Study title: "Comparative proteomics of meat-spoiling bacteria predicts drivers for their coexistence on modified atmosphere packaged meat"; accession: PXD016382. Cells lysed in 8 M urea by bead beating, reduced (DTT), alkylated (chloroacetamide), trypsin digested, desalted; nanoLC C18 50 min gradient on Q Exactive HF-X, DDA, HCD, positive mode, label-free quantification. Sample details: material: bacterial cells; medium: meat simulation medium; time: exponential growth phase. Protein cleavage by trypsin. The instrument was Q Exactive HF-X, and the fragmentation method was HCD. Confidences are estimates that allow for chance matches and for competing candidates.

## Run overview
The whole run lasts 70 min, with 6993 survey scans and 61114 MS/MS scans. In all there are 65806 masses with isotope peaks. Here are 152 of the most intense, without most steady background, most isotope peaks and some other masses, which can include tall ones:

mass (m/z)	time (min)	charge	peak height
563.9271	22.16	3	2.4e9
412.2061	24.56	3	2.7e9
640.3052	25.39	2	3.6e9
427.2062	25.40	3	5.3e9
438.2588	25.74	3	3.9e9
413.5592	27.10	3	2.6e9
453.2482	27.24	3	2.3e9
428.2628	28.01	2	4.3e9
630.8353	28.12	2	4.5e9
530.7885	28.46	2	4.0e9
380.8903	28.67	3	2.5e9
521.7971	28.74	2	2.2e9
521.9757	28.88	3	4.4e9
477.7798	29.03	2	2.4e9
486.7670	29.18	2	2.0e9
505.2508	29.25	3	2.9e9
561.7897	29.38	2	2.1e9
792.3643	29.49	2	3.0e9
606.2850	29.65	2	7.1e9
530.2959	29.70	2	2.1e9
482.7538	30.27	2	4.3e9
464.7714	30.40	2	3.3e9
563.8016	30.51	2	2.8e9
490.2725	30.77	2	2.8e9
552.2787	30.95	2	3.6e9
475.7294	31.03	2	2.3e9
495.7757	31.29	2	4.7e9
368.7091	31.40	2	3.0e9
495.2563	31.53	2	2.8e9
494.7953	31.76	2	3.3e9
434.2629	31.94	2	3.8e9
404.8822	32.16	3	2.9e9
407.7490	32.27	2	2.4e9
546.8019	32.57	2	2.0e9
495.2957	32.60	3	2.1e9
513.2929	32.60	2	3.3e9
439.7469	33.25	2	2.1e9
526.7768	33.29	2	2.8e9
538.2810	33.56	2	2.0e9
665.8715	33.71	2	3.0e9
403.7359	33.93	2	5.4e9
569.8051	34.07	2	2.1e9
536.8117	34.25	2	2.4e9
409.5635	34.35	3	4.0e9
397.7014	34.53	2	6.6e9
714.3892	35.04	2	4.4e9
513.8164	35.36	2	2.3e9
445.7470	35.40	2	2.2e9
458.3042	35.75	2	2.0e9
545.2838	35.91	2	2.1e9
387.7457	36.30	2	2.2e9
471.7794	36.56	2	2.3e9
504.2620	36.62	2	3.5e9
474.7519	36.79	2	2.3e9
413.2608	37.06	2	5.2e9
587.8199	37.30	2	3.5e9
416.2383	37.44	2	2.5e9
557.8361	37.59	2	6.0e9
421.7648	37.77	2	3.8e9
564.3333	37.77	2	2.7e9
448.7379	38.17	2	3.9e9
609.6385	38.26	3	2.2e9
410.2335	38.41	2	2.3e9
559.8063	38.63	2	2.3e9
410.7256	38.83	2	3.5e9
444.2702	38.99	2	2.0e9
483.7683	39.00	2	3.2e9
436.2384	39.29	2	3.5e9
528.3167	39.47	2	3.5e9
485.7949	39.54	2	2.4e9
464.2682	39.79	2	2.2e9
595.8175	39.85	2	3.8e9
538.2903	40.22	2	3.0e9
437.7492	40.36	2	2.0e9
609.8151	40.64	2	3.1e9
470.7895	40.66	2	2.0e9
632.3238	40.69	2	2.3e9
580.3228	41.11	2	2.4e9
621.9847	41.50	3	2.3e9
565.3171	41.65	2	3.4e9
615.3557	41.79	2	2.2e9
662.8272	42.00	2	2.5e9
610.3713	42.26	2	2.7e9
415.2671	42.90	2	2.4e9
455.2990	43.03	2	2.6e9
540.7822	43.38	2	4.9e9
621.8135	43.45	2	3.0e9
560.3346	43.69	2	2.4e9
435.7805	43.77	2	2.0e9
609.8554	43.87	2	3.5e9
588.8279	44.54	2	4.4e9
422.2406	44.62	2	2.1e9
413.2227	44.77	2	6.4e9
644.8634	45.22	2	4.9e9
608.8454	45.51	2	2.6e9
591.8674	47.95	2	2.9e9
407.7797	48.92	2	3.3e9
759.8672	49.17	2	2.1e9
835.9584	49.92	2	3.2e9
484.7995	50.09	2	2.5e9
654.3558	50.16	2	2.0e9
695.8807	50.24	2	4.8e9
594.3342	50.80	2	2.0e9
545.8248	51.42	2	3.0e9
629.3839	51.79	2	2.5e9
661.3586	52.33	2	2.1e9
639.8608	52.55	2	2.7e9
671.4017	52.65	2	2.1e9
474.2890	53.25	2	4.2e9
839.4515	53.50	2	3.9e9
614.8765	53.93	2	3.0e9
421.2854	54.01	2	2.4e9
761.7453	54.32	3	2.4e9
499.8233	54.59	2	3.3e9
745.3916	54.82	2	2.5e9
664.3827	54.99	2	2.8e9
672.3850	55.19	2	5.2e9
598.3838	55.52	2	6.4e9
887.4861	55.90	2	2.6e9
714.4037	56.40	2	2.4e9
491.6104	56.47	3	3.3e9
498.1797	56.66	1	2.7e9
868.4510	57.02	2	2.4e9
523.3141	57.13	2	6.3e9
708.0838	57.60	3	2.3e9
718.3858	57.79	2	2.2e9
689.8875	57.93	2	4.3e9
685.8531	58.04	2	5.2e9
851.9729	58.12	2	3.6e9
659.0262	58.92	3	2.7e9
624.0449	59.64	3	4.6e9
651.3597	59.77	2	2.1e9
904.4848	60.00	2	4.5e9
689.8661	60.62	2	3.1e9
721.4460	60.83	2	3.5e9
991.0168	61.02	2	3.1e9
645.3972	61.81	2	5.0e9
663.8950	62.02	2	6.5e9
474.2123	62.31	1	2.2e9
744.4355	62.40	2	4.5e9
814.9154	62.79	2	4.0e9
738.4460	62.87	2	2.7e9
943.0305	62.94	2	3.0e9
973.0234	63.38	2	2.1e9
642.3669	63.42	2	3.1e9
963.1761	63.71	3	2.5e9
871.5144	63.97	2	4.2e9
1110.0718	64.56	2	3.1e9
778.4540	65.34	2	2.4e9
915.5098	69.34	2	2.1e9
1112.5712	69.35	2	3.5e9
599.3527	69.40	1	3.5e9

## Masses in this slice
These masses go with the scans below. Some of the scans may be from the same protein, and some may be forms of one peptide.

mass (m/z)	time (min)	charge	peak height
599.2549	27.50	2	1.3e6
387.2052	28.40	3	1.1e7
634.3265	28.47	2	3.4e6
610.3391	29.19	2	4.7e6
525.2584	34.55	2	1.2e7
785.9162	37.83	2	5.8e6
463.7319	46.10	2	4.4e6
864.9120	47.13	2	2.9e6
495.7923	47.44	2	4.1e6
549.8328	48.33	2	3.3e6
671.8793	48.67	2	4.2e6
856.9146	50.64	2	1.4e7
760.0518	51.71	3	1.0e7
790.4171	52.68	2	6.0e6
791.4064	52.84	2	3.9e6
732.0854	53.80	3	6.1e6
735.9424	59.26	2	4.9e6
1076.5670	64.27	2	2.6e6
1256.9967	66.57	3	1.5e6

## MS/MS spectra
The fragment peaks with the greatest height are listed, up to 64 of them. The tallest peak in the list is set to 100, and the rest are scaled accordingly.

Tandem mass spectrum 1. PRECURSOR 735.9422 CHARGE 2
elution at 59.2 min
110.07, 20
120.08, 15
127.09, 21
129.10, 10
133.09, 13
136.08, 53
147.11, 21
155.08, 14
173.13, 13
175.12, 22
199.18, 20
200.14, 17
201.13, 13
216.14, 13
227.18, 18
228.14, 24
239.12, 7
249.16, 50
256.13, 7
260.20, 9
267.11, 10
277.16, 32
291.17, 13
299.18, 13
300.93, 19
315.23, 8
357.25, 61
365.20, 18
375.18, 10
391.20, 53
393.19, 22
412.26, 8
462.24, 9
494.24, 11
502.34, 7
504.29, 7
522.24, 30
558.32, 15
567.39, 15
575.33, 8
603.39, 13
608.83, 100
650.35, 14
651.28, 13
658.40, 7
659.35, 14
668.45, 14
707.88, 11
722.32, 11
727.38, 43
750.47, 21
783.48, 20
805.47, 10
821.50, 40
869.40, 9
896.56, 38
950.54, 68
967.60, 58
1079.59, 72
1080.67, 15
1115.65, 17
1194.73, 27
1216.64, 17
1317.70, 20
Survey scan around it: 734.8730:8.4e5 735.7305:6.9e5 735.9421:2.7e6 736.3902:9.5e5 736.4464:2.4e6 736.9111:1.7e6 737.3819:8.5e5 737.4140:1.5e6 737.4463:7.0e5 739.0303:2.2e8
Annotated peaks: 357.25 = y3, 967.60 = y9, 391.20 = b3, 136.08 = immonium Y, 249.16 = a2, 896.56 = y8, 277.16 = b2, 1194.73 = y11, 147.11 = y1, 783.48 = y7, 1080.67 = y10, 567.39 = y5, 668.45 = y6, 299.18 = int NLA, 129.10 = y1-H2O, 260.20 = y2, 575.33 = b5, 412.26 = int LNLA, 504.29 = b4
Sequence: YLNLAIDTPIPLK
How sure: very high, 99%
Source protein: YhaN AAA domain-containing protein (CKN69_08470, A0A7Z8CYC6)

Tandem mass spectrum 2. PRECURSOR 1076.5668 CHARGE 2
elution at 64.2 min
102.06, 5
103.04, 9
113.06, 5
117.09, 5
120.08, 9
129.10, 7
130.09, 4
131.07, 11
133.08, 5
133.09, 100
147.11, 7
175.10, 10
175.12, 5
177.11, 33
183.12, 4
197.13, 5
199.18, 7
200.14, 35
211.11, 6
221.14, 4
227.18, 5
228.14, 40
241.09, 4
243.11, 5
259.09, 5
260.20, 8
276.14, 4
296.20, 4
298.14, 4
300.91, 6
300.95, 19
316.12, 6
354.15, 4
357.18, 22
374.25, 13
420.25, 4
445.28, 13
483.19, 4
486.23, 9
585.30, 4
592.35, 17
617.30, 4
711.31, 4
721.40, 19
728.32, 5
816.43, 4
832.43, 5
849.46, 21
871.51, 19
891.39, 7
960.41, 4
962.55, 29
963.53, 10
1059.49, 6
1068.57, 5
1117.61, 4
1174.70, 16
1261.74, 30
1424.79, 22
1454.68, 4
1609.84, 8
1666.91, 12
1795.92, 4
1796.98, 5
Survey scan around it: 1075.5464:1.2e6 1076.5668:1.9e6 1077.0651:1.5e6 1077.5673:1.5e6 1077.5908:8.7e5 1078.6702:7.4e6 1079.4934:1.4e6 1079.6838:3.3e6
Annotated peaks: 228.14 = b2, 200.14 = a2, 1261.74 = y11, 962.55 = y8, 357.18 = b3, 1424.79 = y12, 849.46 = y7, 721.40 = y6, 592.35 = y5, 1174.70 = y10, 374.25 = y3, 445.28 = y4, 1666.91 = y15, 486.23 = b4, 120.08 = immonium F, 260.20 = y2, 147.11 = y1, 199.18 = int LL-CO, 891.39 = b8, 129.10 = y1-H2O, 1059.49 = b10-H2O, 316.12 = int EEG, 211.11 = b2-NH3, 227.18 = int LL, 102.06 = immonium E, 243.11 = int GGQ, 832.43 = y7-NH3, 259.09 = int EE, 130.09 = y1-NH3, 960.41 = b9-H2O, 241.09 = int EE-H2O, 711.31 = b7-NH3
Sequence: NLEEGGQYSVLLQEFANLK
How sure: very high, 99%
Source protein: YhaN AAA domain-containing protein (CKN69_08470, A0A7Z8CYC6)

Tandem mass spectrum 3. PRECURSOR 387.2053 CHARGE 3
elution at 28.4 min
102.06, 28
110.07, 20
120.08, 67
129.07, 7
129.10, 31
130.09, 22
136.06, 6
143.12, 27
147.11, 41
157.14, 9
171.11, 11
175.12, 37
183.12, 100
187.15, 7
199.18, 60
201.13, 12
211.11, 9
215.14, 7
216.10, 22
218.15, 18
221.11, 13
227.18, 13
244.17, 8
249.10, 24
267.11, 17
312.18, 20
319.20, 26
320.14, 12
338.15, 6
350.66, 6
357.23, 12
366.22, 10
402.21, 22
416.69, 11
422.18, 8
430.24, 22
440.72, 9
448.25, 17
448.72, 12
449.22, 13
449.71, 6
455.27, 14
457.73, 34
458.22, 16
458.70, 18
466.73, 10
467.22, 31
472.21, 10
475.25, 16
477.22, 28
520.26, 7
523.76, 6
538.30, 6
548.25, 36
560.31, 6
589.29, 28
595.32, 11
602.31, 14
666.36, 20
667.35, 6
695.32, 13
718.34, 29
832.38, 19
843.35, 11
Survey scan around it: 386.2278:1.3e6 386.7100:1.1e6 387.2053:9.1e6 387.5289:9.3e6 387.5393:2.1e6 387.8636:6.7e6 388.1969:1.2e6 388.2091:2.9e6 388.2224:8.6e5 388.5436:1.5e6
Annotated peaks: 199.18 = a2, 175.12 = y1, 467.22 = y7++, 718.34 = y5, 102.06 = immonium E, 589.29 = y4, 312.18 = y2, 110.07 = immonium H, 832.38 = y6, 458.70 = y7-NH3++, 458.22 = y3-NH3, 475.25 = y3, 227.18 = b2, 416.69 = y6++, 350.66 = y5-H2O++, 523.76 = y8++, 667.35 = b6-H2O
Sequence: LLTNENYHR
How sure: very high, 99%
Source protein: YhaN AAA domain-containing protein (CKN69_08470, A0A7Z8CYC6)

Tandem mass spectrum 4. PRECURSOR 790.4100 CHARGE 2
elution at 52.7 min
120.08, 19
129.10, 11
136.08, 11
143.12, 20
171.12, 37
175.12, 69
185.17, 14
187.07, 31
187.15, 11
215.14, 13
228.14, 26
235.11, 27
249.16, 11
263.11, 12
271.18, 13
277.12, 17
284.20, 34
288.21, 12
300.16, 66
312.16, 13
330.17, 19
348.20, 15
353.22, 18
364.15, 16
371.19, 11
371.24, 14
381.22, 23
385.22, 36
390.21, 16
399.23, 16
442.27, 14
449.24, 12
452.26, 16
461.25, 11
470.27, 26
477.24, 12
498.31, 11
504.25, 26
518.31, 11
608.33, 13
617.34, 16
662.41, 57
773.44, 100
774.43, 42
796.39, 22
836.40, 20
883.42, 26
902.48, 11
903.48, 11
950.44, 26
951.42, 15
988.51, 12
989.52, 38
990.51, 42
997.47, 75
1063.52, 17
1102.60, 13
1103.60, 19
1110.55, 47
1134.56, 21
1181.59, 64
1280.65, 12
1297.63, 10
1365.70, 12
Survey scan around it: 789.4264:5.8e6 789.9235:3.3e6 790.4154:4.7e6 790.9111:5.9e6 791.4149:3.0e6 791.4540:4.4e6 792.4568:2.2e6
Annotated peaks: 997.47 = y9, 175.12 = y1, 300.16 = b3, 1181.59 = y11, 1110.55 = y10, 284.20 = int LVA, 187.07 = b2, 883.42 = y8, 470.27 = b5, 381.22 = b4-H2O, 796.39 = y7, 120.08 = immonium F, 452.26 = b5-H2O, 390.21 = y3, 399.23 = b4, 442.27 = a5, 608.33 = y5, 1280.65 = y12, 461.25 = y4
Sequence: EGLVAINSGMFATNR
How sure: very high, 99%
Source protein: Inositol monophosphatase (CKN69_11220, A0A7Z8CXJ4)

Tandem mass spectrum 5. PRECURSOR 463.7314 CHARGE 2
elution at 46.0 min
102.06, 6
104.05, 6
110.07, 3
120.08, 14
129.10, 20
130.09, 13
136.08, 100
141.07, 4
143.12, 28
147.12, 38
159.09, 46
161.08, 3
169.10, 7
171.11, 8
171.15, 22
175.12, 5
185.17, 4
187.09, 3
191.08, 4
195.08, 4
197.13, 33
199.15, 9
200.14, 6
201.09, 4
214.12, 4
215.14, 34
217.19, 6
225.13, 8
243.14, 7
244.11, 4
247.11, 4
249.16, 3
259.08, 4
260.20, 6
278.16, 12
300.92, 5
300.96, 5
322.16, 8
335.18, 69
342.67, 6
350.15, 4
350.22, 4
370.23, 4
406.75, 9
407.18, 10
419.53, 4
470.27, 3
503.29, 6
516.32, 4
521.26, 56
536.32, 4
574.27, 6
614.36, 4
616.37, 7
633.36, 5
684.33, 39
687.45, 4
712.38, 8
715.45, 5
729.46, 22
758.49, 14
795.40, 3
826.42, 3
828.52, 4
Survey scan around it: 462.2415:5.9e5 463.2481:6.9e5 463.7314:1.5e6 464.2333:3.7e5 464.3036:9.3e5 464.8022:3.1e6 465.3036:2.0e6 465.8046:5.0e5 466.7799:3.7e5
Annotated peaks: 136.08 = immonium Y, 335.18 = y3, 521.26 = y4, 159.09 = immonium W, 684.33 = y5, 147.12 = y1, 215.14 = a2, 129.10 = y1-H2O, 130.09 = y1-NH3, 278.16 = y2, 407.18 = int YWG, 322.16 = int YW-CO, 225.13 = b2-H2O, 243.14 = b2, 342.67 = y5++, 104.05 = immonium M, 574.27 = b4-H2O, 102.06 = a1, 350.15 = int YW, 244.11 = int WG
Sequence: ELYWGMK
How sure: very high, 98%
Source protein: Inositol monophosphatase (CKN69_11220, A0A7Z8CXJ4)

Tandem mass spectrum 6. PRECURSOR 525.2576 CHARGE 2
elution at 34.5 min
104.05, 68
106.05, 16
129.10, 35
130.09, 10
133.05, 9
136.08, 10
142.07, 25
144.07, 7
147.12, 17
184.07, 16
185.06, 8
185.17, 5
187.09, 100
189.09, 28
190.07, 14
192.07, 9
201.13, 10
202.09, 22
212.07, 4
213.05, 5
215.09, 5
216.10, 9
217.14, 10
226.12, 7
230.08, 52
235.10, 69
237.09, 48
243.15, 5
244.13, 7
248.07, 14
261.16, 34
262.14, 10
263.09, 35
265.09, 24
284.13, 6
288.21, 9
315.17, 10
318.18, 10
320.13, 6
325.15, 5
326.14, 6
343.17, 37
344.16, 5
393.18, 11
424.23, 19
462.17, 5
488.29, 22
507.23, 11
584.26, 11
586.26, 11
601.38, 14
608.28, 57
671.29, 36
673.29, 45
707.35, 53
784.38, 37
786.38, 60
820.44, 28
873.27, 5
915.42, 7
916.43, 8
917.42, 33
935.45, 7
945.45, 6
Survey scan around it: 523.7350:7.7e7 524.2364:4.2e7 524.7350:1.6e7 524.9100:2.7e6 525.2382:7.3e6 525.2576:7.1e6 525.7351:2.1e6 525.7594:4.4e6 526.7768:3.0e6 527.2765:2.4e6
Annotated peaks: 104.05 = immonium M, 608.28 = y5, 707.35 = y6, 230.08 = b2, 343.17 = b3, 129.10 = y1-H2O, 820.44 = y7, 202.09 = a2, 424.23 = b4-H2O, 147.12 = y1, 507.23 = y4, 393.18 = y3, 315.17 = a3, 130.09 = y1-NH3, 262.14 = y2, 244.13 = y2-H2O, 326.14 = b3-NH3, 213.05 = b2-NH3, 325.15 = b3-H2O, 462.17 = int TNMD, 212.07 = b2-H2O
Sequence: NDLVTNMDK
How sure: very high, 99%
Source protein: Inositol monophosphatase (CKN69_11220, A0A7Z8CXJ4)

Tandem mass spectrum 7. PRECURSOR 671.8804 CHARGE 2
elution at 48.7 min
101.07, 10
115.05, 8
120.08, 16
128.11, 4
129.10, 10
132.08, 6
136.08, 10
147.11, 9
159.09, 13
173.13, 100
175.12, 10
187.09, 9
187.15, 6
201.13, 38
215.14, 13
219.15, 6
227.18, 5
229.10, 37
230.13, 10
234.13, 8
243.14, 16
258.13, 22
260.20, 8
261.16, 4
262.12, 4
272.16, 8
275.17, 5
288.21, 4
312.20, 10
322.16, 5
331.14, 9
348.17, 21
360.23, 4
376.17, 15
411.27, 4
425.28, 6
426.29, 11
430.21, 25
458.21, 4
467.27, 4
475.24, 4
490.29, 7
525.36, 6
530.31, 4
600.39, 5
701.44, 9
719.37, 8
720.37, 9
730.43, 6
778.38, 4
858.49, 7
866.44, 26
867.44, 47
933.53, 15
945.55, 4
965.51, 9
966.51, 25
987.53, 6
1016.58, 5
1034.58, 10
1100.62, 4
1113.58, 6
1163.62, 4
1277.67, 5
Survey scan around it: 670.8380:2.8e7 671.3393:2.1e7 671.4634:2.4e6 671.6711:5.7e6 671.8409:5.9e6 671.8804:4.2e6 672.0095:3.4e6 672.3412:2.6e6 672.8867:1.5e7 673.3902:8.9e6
Annotated peaks: 243.14 = b2, 215.14 = a2, 101.07 = immonium Q, 175.12 = y1, 858.49 = y7, 730.43 = y6, 987.53 = y8, 530.31 = y4, 1100.62 = y9, 288.21 = y2
Sequence: LELEQSINQLR
How sure: high, 90%
Source protein: YhaN AAA domain-containing protein (CKN69_08470, A0A7Z8CYC6)
Further peaks fit a co-eluting peptide: GGNFVFNDTELK (2+), giving 115.05 = b2, 147.11 = y1, 229.10 = b3, 260.20 = y2, 376.17 = b4, 475.24 = b5, 490.29 = y4, 719.37 = y6, 866.44 = y7, 965.51 = y8

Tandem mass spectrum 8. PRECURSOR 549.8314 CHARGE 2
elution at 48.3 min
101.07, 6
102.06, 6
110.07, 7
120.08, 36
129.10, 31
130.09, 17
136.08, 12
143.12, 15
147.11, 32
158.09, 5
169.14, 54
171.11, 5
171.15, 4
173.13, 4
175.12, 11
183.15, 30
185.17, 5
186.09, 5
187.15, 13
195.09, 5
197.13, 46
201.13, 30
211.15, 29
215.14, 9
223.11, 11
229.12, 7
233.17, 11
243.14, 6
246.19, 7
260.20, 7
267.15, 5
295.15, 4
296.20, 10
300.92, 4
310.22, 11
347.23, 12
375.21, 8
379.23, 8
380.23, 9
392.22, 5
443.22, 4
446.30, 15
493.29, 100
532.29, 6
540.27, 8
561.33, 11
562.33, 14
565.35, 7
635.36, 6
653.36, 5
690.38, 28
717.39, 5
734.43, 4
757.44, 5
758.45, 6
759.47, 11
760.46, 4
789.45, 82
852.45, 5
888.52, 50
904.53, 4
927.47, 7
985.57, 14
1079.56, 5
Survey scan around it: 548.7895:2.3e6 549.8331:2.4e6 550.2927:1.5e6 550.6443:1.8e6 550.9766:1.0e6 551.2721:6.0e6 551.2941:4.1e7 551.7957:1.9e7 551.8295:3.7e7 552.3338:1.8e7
Annotated peaks: 493.29 = y9++, 789.45 = y7, 169.14 = int PV-CO, 888.52 = y8, 197.13 = int PV, 147.11 = y1, 129.10 = y1-H2O, 201.13 = int SL, 183.15 = a2, 211.15 = b2, 690.38 = y6, 130.09 = y1-NH3, 446.30 = y4, 985.57 = y9, 347.23 = y3, 561.33 = y5, 310.22 = b3, 296.20 = int PVV, 540.27 = int PVVED, 260.20 = y2, 229.12 = int VE, 102.06 = immonium E, 653.36 = b6, 443.22 = int VVED, 173.13 = int SL-CO
Sequence: LPVVEDVSLK
How sure: very high, 99%
Source protein: Inositol monophosphatase (CKN69_11220, A0A7Z8CXJ4)

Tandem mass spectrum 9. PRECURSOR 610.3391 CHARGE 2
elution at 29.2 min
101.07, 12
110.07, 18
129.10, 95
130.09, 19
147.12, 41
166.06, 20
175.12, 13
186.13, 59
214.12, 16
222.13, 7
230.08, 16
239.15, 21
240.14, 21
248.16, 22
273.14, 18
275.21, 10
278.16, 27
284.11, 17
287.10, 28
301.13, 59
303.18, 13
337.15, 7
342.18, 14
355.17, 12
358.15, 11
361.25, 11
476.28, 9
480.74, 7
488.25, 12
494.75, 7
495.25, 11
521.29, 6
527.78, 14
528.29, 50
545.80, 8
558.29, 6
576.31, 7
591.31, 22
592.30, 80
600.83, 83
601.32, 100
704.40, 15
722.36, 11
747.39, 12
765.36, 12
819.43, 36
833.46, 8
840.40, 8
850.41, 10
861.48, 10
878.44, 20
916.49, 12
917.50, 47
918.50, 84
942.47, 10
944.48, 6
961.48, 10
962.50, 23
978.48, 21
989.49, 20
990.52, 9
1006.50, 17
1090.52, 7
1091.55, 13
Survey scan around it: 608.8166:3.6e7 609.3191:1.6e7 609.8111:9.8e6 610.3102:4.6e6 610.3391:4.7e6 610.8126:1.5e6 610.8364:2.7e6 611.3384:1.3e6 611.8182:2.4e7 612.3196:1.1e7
Annotated peaks: 601.32 = precursor-H2O++, 978.48 = y8, 1091.55 = y9, 175.12 = y1, 488.25 = y4, 101.07 = immonium Q, 916.49 = b8, 722.36 = y6, 850.41 = y7, 480.74 = y8-H2O++
Sequence: KIQQSFPSER
How sure: high, 90%
Source protein: Inositol monophosphatase (CKN69_11220, A0A7Z8CXJ4)

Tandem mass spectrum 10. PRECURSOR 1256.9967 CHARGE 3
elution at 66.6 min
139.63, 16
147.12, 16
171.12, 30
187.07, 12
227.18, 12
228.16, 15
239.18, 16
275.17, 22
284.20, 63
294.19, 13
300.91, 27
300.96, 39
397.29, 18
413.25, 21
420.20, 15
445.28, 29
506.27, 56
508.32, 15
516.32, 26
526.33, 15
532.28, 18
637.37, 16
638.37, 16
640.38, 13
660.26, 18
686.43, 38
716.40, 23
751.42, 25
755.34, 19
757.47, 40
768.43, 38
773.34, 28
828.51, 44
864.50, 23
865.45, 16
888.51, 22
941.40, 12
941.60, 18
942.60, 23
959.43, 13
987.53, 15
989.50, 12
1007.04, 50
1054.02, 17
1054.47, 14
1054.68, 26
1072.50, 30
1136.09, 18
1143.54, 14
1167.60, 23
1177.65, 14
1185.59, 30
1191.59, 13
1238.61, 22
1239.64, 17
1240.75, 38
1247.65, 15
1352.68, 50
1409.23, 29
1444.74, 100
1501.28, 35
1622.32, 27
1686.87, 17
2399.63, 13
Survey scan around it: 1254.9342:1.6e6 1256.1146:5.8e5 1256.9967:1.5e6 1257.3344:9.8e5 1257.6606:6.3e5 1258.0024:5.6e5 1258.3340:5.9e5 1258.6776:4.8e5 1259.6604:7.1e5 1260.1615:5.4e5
Annotated peaks: 1444.74 = y24++, 284.20 = b3, 1352.68 = y22++, 768.43 = b7, 1501.28 = y25++, 171.12 = b2, 1409.23 = y23++, 1622.32 = y27++, 751.42 = b7-NH3, 716.40 = y6, 864.50 = b8-NH3, 275.17 = y2, 532.28 = y4, 397.29 = b4, 1054.02 = y17++, 1686.87 = y28++, 147.12 = y1, 526.33 = b5, 508.32 = b5-H2O, 640.38 = b6, 989.50 = y16++
Sequence: VALLENQIAINQELLETFRDEQELQDAIQEQK
How sure: high, 90%
Source protein: YhaN AAA domain-containing protein (CKN69_08470, A0A7Z8CYC6)

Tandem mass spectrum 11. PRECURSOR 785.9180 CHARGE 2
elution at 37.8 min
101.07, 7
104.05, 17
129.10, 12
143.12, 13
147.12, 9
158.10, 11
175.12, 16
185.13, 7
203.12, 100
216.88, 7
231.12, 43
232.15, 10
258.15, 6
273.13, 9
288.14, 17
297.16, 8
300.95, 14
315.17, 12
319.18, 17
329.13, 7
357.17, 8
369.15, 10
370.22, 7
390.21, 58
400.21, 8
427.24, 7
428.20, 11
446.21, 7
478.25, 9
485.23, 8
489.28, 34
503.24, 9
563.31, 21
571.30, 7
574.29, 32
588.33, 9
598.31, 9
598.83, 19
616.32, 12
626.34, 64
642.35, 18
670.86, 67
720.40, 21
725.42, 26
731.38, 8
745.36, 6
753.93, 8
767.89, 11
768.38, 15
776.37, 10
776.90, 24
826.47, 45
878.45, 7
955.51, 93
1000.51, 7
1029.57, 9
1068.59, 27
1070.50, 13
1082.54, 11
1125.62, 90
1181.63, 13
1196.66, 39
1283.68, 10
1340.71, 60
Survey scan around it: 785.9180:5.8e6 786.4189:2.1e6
Annotated peaks: 203.12 = a2, 955.51 = y9, 1125.62 = y11, 670.86 = y14++, 626.34 = y6, 1340.71 = y14, 390.21 = y4, 826.47 = y8, 231.12 = b2, 1196.66 = y12, 489.28 = y5, 1068.59 = y10, 725.42 = y7, 563.31 = y11++, 720.40 = y15++, 598.83 = y12++, 642.35 = y13++, 288.14 = b3, 104.05 = immonium M, 319.18 = y3, 175.12 = y1, 315.17 = int VGSA, 616.32 = b7, 428.20 = b5-H2O, 1082.54 = b11, 232.15 = y2, 1283.68 = y13, 588.33 = a7, 503.24 = b6, 273.13 = int GSAG, 598.31 = b7-H2O, 357.17 = b4-H2O, 485.23 = b6-H2O, 446.21 = b5, 258.15 = int VAS, 745.36 = b8
Sequence: MVGSAGIETVHVASGR
How sure: very high, 99%
Source protein: Inositol monophosphatase (CKN69_11220, A0A7Z8CXJ4)

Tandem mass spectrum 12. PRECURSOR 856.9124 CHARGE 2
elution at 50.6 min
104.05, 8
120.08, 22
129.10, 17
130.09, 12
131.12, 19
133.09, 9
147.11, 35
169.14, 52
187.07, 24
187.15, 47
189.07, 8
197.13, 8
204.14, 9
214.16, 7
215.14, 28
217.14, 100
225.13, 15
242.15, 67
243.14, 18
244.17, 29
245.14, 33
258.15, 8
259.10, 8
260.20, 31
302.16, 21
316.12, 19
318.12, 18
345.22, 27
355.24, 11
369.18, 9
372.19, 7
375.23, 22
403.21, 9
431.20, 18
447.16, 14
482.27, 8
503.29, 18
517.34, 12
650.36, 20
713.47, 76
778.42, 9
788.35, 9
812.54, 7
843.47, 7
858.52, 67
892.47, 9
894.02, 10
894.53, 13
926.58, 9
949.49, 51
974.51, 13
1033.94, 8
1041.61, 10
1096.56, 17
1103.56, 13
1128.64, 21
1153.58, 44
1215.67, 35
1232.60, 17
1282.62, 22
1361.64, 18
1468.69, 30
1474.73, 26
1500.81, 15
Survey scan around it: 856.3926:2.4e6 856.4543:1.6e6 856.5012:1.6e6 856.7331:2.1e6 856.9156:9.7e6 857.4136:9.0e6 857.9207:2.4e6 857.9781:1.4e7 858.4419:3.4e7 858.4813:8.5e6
Annotated peaks: 217.14 = a2, 949.49 = y8, 1153.58 = y10, 147.11 = y1, 245.14 = b2, 260.20 = y2, 1468.69 = y13, 375.23 = y3, 120.08 = immonium F, 1282.62 = y11, 302.16 = b3, 650.36 = y5, 316.12 = int GEE, 503.29 = y4, 318.12 = int MGE, 431.20 = b4, 1096.56 = y9, 129.10 = y1-H2O, 447.16 = int MGEE, 130.09 = y1-NH3, 892.47 = y7, 403.21 = a4, 778.42 = y6, 104.05 = immonium M
Sequence: IMGEEGFGNQFQDLK
How sure: very high, 99%
Source protein: Inositol monophosphatase (CKN69_11220, A0A7Z8CXJ4)
Further peaks fit a co-eluting peptide: TLNGLSSDNVPVGTVLK (2+), giving 215.14 = b2, 517.34 = y5, 713.47 = y7, 812.54 = y8, 926.58 = y9, 1041.61 = y10, 1128.64 = y11, 1215.67 = y12

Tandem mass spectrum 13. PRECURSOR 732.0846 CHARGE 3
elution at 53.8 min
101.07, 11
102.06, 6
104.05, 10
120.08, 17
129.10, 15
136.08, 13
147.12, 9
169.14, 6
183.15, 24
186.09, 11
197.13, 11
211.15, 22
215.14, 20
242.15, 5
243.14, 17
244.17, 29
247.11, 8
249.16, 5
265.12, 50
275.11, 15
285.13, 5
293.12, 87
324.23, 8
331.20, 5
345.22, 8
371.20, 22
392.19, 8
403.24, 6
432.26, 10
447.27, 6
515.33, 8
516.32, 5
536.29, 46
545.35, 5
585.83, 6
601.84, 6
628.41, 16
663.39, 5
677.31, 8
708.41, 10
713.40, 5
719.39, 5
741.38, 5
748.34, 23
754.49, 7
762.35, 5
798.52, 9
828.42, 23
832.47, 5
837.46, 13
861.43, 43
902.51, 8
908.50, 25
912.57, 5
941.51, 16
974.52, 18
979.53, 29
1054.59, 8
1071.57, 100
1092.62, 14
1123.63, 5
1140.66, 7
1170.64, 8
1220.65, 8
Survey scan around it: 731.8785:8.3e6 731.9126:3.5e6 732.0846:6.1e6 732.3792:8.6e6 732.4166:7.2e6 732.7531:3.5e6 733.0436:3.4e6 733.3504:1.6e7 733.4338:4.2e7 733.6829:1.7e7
Annotated peaks: 244.17 = y2, 828.42 = b8, 628.41 = y6, 941.51 = b9, 129.10 = y1-H2O, 798.52 = y8, 147.12 = y1, 345.22 = y3, 1054.59 = b10, 515.33 = y5, 1140.66 = y11, 102.06 = immonium E, 713.40 = b7, 249.16 = y5-H2O++, 1123.63 = y11-NH3, 912.57 = y9
Sequence: KLN[Deamidated]GEAVDLLNNNGIIVATPK
How sure: moderate, 80%
Source protein: Inositol monophosphatase (CKN69_11220, A0A7Z8CXJ4), if the peptide is right

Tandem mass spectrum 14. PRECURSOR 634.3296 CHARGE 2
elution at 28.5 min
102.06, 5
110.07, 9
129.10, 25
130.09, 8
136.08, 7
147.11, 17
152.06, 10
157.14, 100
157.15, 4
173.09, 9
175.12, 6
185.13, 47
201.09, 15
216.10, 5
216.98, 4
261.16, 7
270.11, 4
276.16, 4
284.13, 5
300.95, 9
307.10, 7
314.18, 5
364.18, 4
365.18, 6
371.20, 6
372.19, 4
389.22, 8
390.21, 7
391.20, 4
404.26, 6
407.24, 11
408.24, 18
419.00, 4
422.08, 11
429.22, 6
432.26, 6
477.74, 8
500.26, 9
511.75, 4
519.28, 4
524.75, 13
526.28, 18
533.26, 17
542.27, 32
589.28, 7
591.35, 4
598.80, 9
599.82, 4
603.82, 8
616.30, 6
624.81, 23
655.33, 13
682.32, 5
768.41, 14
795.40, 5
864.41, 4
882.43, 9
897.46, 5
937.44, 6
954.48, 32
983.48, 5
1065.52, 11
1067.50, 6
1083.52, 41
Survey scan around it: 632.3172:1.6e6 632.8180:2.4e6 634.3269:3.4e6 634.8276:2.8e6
Annotated peaks: 157.14 = a2, 185.13 = b2, 1083.52 = y9, 542.27 = y9++, 954.48 = y8, 129.10 = y1-H2O, 526.28 = y4, 533.26 = y9-H2O++, 147.11 = y1, 768.41 = y6, 655.33 = y5, 1065.52 = y9-H2O, 110.07 = immonium H, 598.80 = y10++, 477.74 = y8++, 389.22 = y3, 130.09 = y1-NH3, 261.16 = y2, 102.06 = immonium E, 897.46 = y7, 314.18 = b3, 372.19 = y3-NH3
Sequence: AIEGELEHQNK
How sure: very high, 99%
Source protein: YhaN AAA domain-containing protein (CKN69_08470, A0A7Z8CYC6)

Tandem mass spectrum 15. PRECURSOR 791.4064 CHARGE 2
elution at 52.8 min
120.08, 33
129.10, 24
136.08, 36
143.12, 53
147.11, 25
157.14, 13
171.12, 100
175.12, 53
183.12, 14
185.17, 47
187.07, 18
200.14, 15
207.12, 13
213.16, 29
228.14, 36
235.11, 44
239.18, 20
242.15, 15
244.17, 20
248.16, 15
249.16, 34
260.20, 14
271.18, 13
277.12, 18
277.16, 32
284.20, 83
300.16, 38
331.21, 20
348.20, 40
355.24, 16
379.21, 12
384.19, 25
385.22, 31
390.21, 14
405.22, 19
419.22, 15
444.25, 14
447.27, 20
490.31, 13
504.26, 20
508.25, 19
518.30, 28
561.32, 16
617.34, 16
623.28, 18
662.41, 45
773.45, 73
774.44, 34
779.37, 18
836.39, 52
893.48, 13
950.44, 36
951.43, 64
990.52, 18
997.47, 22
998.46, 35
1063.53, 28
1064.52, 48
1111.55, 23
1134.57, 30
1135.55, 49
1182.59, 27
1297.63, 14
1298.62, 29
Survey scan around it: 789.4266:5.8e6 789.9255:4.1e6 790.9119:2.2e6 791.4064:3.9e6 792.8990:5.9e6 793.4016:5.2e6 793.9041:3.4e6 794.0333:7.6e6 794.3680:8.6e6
Annotated peaks: none
Sequence: not identified

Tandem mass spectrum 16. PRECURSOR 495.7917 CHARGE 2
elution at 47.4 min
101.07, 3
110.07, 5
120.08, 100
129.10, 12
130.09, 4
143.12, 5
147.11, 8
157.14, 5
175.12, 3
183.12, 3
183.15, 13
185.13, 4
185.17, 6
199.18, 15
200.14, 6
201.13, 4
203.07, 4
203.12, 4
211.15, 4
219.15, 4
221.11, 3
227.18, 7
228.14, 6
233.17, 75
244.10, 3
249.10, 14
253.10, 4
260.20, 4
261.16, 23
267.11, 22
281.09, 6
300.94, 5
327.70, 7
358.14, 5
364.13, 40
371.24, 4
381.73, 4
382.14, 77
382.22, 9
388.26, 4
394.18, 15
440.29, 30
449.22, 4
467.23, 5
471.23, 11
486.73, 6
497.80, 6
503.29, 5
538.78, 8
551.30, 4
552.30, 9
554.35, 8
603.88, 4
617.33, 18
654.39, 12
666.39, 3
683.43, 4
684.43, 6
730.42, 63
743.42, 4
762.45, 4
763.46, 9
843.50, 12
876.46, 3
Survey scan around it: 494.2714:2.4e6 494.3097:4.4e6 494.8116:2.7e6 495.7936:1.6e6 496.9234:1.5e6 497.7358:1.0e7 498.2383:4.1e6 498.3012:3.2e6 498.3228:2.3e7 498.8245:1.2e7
Annotated peaks: 120.08 = immonium F, 233.17 = a2, 730.42 = y6, 261.16 = b2, 617.33 = y5, 199.18 = int LL-CO, 129.10 = y1-H2O, 843.50 = y7, 471.23 = int LNDQ, 147.11 = y1, 227.18 = int LL, 228.14 = int LN, 200.14 = int LN-CO, 503.29 = y4, 358.14 = int NDQ, 260.20 = y2, 371.24 = y3-NH3, 130.09 = y1-NH3, 388.26 = y3, 101.07 = immonium Q, 244.10 = int DQ
Sequence: FLLNDQLK
How sure: very high, 99%
Source protein: YhaN AAA domain-containing protein (CKN69_08470, A0A7Z8CYC6)

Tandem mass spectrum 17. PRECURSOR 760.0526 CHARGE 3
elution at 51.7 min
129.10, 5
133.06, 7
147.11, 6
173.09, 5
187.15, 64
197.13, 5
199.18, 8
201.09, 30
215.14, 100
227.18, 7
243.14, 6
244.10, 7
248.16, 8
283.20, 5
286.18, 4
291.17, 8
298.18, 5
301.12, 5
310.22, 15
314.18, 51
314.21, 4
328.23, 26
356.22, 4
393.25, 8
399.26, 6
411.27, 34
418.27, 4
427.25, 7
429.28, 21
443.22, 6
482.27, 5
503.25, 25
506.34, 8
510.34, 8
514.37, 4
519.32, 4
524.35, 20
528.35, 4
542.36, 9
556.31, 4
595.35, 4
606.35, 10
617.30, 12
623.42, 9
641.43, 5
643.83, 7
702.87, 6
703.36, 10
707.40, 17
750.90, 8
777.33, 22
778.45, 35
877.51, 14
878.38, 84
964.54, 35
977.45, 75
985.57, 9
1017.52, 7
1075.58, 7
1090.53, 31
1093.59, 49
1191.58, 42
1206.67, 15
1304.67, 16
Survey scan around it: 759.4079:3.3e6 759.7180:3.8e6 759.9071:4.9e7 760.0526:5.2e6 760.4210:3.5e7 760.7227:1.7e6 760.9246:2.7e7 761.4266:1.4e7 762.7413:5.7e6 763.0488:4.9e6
Annotated peaks: none
Sequence: no peptide assigned

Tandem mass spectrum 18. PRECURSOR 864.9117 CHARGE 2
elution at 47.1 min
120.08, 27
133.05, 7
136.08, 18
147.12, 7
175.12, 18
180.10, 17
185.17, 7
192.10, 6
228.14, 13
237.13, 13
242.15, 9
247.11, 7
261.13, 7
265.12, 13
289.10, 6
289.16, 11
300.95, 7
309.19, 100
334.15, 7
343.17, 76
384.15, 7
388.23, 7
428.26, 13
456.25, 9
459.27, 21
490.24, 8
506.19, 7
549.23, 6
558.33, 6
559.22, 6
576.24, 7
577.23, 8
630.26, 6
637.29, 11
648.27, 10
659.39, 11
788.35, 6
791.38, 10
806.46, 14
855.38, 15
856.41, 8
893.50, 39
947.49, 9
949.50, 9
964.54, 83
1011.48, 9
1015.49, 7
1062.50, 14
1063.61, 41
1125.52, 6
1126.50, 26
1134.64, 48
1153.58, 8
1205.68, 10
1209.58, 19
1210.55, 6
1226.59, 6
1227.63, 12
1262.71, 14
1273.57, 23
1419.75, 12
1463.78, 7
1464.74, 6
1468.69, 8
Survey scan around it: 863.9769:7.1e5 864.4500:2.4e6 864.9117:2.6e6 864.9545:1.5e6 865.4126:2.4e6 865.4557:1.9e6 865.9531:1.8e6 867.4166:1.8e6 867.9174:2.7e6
Relative to scan 12, this peptide measures about 16.00 Da heavier. The peaks in common include scan 12's y1, y8, y10 and y13. Shifted by that mass: that scan's b2 to 261.13.
Annotated peaks: 120.08 = immonium F, 949.50 = y8, 1468.69 = y13, 1153.58 = y10, 856.41 = precursor-NH3++, 147.12 = y1, 261.13 = b2, 576.24 = b5
Sequence: IM[Oxidation]GEEGFGNQFQDLK
How sure: low, 60%
Source protein: Inositol monophosphatase (CKN69_11220, A0A7Z8CXJ4), if the peptide is right
Further peaks fit a co-eluting peptide: YTSNGAAVASFTVAVNR (2+), giving 175.12 = y1, 265.12 = b2, 289.16 = y2, 388.23 = y3, 459.27 = y4, 659.39 = y6, 806.46 = y7, 893.50 = y8, 964.54 = y9, 1063.61 = y10, 1134.64 = y11, 1205.68 = y12, 1262.71 = y13, 1463.78 = y15

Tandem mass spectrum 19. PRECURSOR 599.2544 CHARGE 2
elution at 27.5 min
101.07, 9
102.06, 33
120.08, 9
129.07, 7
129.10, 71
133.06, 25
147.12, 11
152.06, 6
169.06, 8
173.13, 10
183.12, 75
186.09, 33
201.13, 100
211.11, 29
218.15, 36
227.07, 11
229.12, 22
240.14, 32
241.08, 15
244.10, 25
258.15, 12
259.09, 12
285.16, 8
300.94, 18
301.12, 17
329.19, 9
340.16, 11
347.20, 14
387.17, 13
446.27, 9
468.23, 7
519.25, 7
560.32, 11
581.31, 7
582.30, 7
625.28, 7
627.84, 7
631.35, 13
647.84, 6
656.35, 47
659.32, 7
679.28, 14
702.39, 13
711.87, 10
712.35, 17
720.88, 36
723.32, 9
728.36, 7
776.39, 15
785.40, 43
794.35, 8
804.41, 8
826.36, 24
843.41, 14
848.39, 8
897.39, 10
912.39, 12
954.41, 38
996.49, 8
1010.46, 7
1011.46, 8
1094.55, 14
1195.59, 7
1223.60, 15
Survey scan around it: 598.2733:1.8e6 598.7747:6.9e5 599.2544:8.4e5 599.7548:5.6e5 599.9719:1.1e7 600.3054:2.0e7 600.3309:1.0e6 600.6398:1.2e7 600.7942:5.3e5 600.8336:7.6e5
Annotated peaks: 129.10 = y1-H2O, 954.41 = y8, 102.06 = immonium E, 244.10 = b2, 301.12 = b3, 679.28 = y5, 258.15 = y2-H2O, 227.07 = b2-NH3, 147.12 = y1, 897.39 = y7, 120.08 = immonium F, 101.07 = immonium Q, 519.25 = y4
Sequence: DQGAFC[Carbamidomethyl]NEEK
How sure: high, 90%
Source protein: Inositol monophosphatase (CKN69_11220, A0A7Z8CXJ4)

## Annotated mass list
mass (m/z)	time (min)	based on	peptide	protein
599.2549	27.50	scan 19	DQGAFC[Carbamidomethyl]NEEK	Inositol monophosphatase (A0A7Z8CXJ4)
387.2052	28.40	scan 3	LLTNENYHR	YhaN AAA domain-containing protein (A0A7Z8CYC6)
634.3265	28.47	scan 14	AIEGELEHQNK	YhaN AAA domain-containing protein (A0A7Z8CYC6)
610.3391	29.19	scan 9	KIQQSFPSER	Inositol monophosphatase (A0A7Z8CXJ4)
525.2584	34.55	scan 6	NDLVTNMDK	Inositol monophosphatase (A0A7Z8CXJ4)
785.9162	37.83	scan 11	MVGSAGIETVHVASGR	Inositol monophosphatase (A0A7Z8CXJ4)
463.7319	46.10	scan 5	ELYWGMK	Inositol monophosphatase (A0A7Z8CXJ4)
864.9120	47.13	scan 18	IM[Oxidation]GEEGFGNQFQDLK (uncertain)	Inositol monophosphatase (A0A7Z8CXJ4), if the peptide is right
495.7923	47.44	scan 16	FLLNDQLK	YhaN AAA domain-containing protein (A0A7Z8CYC6)
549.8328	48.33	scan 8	LPVVEDVSLK	Inositol monophosphatase (A0A7Z8CXJ4)
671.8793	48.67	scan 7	LELEQSINQLR	YhaN AAA domain-containing protein (A0A7Z8CYC6)
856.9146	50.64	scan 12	IMGEEGFGNQFQDLK	Inositol monophosphatase (A0A7Z8CXJ4)
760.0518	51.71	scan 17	unlabelled	-
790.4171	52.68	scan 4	EGLVAINSGMFATNR	Inositol monophosphatase (A0A7Z8CXJ4)
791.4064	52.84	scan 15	unlabelled	-
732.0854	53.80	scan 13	KLN[Deamidated]GEAVDLLNNNGIIVATPK (uncertain)	Inositol monophosphatase (A0A7Z8CXJ4), if the peptide is right
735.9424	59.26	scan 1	YLNLAIDTPIPLK	YhaN AAA domain-containing protein (A0A7Z8CYC6)
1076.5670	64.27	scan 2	NLEEGGQYSVLLQEFANLK	YhaN AAA domain-containing protein (A0A7Z8CYC6)
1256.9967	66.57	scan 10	VALLENQIAINQELLETFRDEQELQDAIQEQK	YhaN AAA domain-containing protein (A0A7Z8CYC6)

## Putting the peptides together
- Scans 1, 2, 3, 7, 10, 14 and 16: 7 peptides of YhaN AAA domain-containing protein (CKN69_08470, A0A7Z8CYC6). These scans cover residues 221-231, 361-373, 642-652, 697-704, 710-741, 767-785 and 830-838 of its 941 residues.
- Scans 4, 5, 6, 8, 9, 11, 12 and 19: 8 peptides of Inositol monophosphatase (CKN69_11220, A0A7Z8CXJ4). These scans cover residues 38-46, 55-79, 125-166 and 181-196 of its 259 residues. Scans 13 and 18 may belong here too.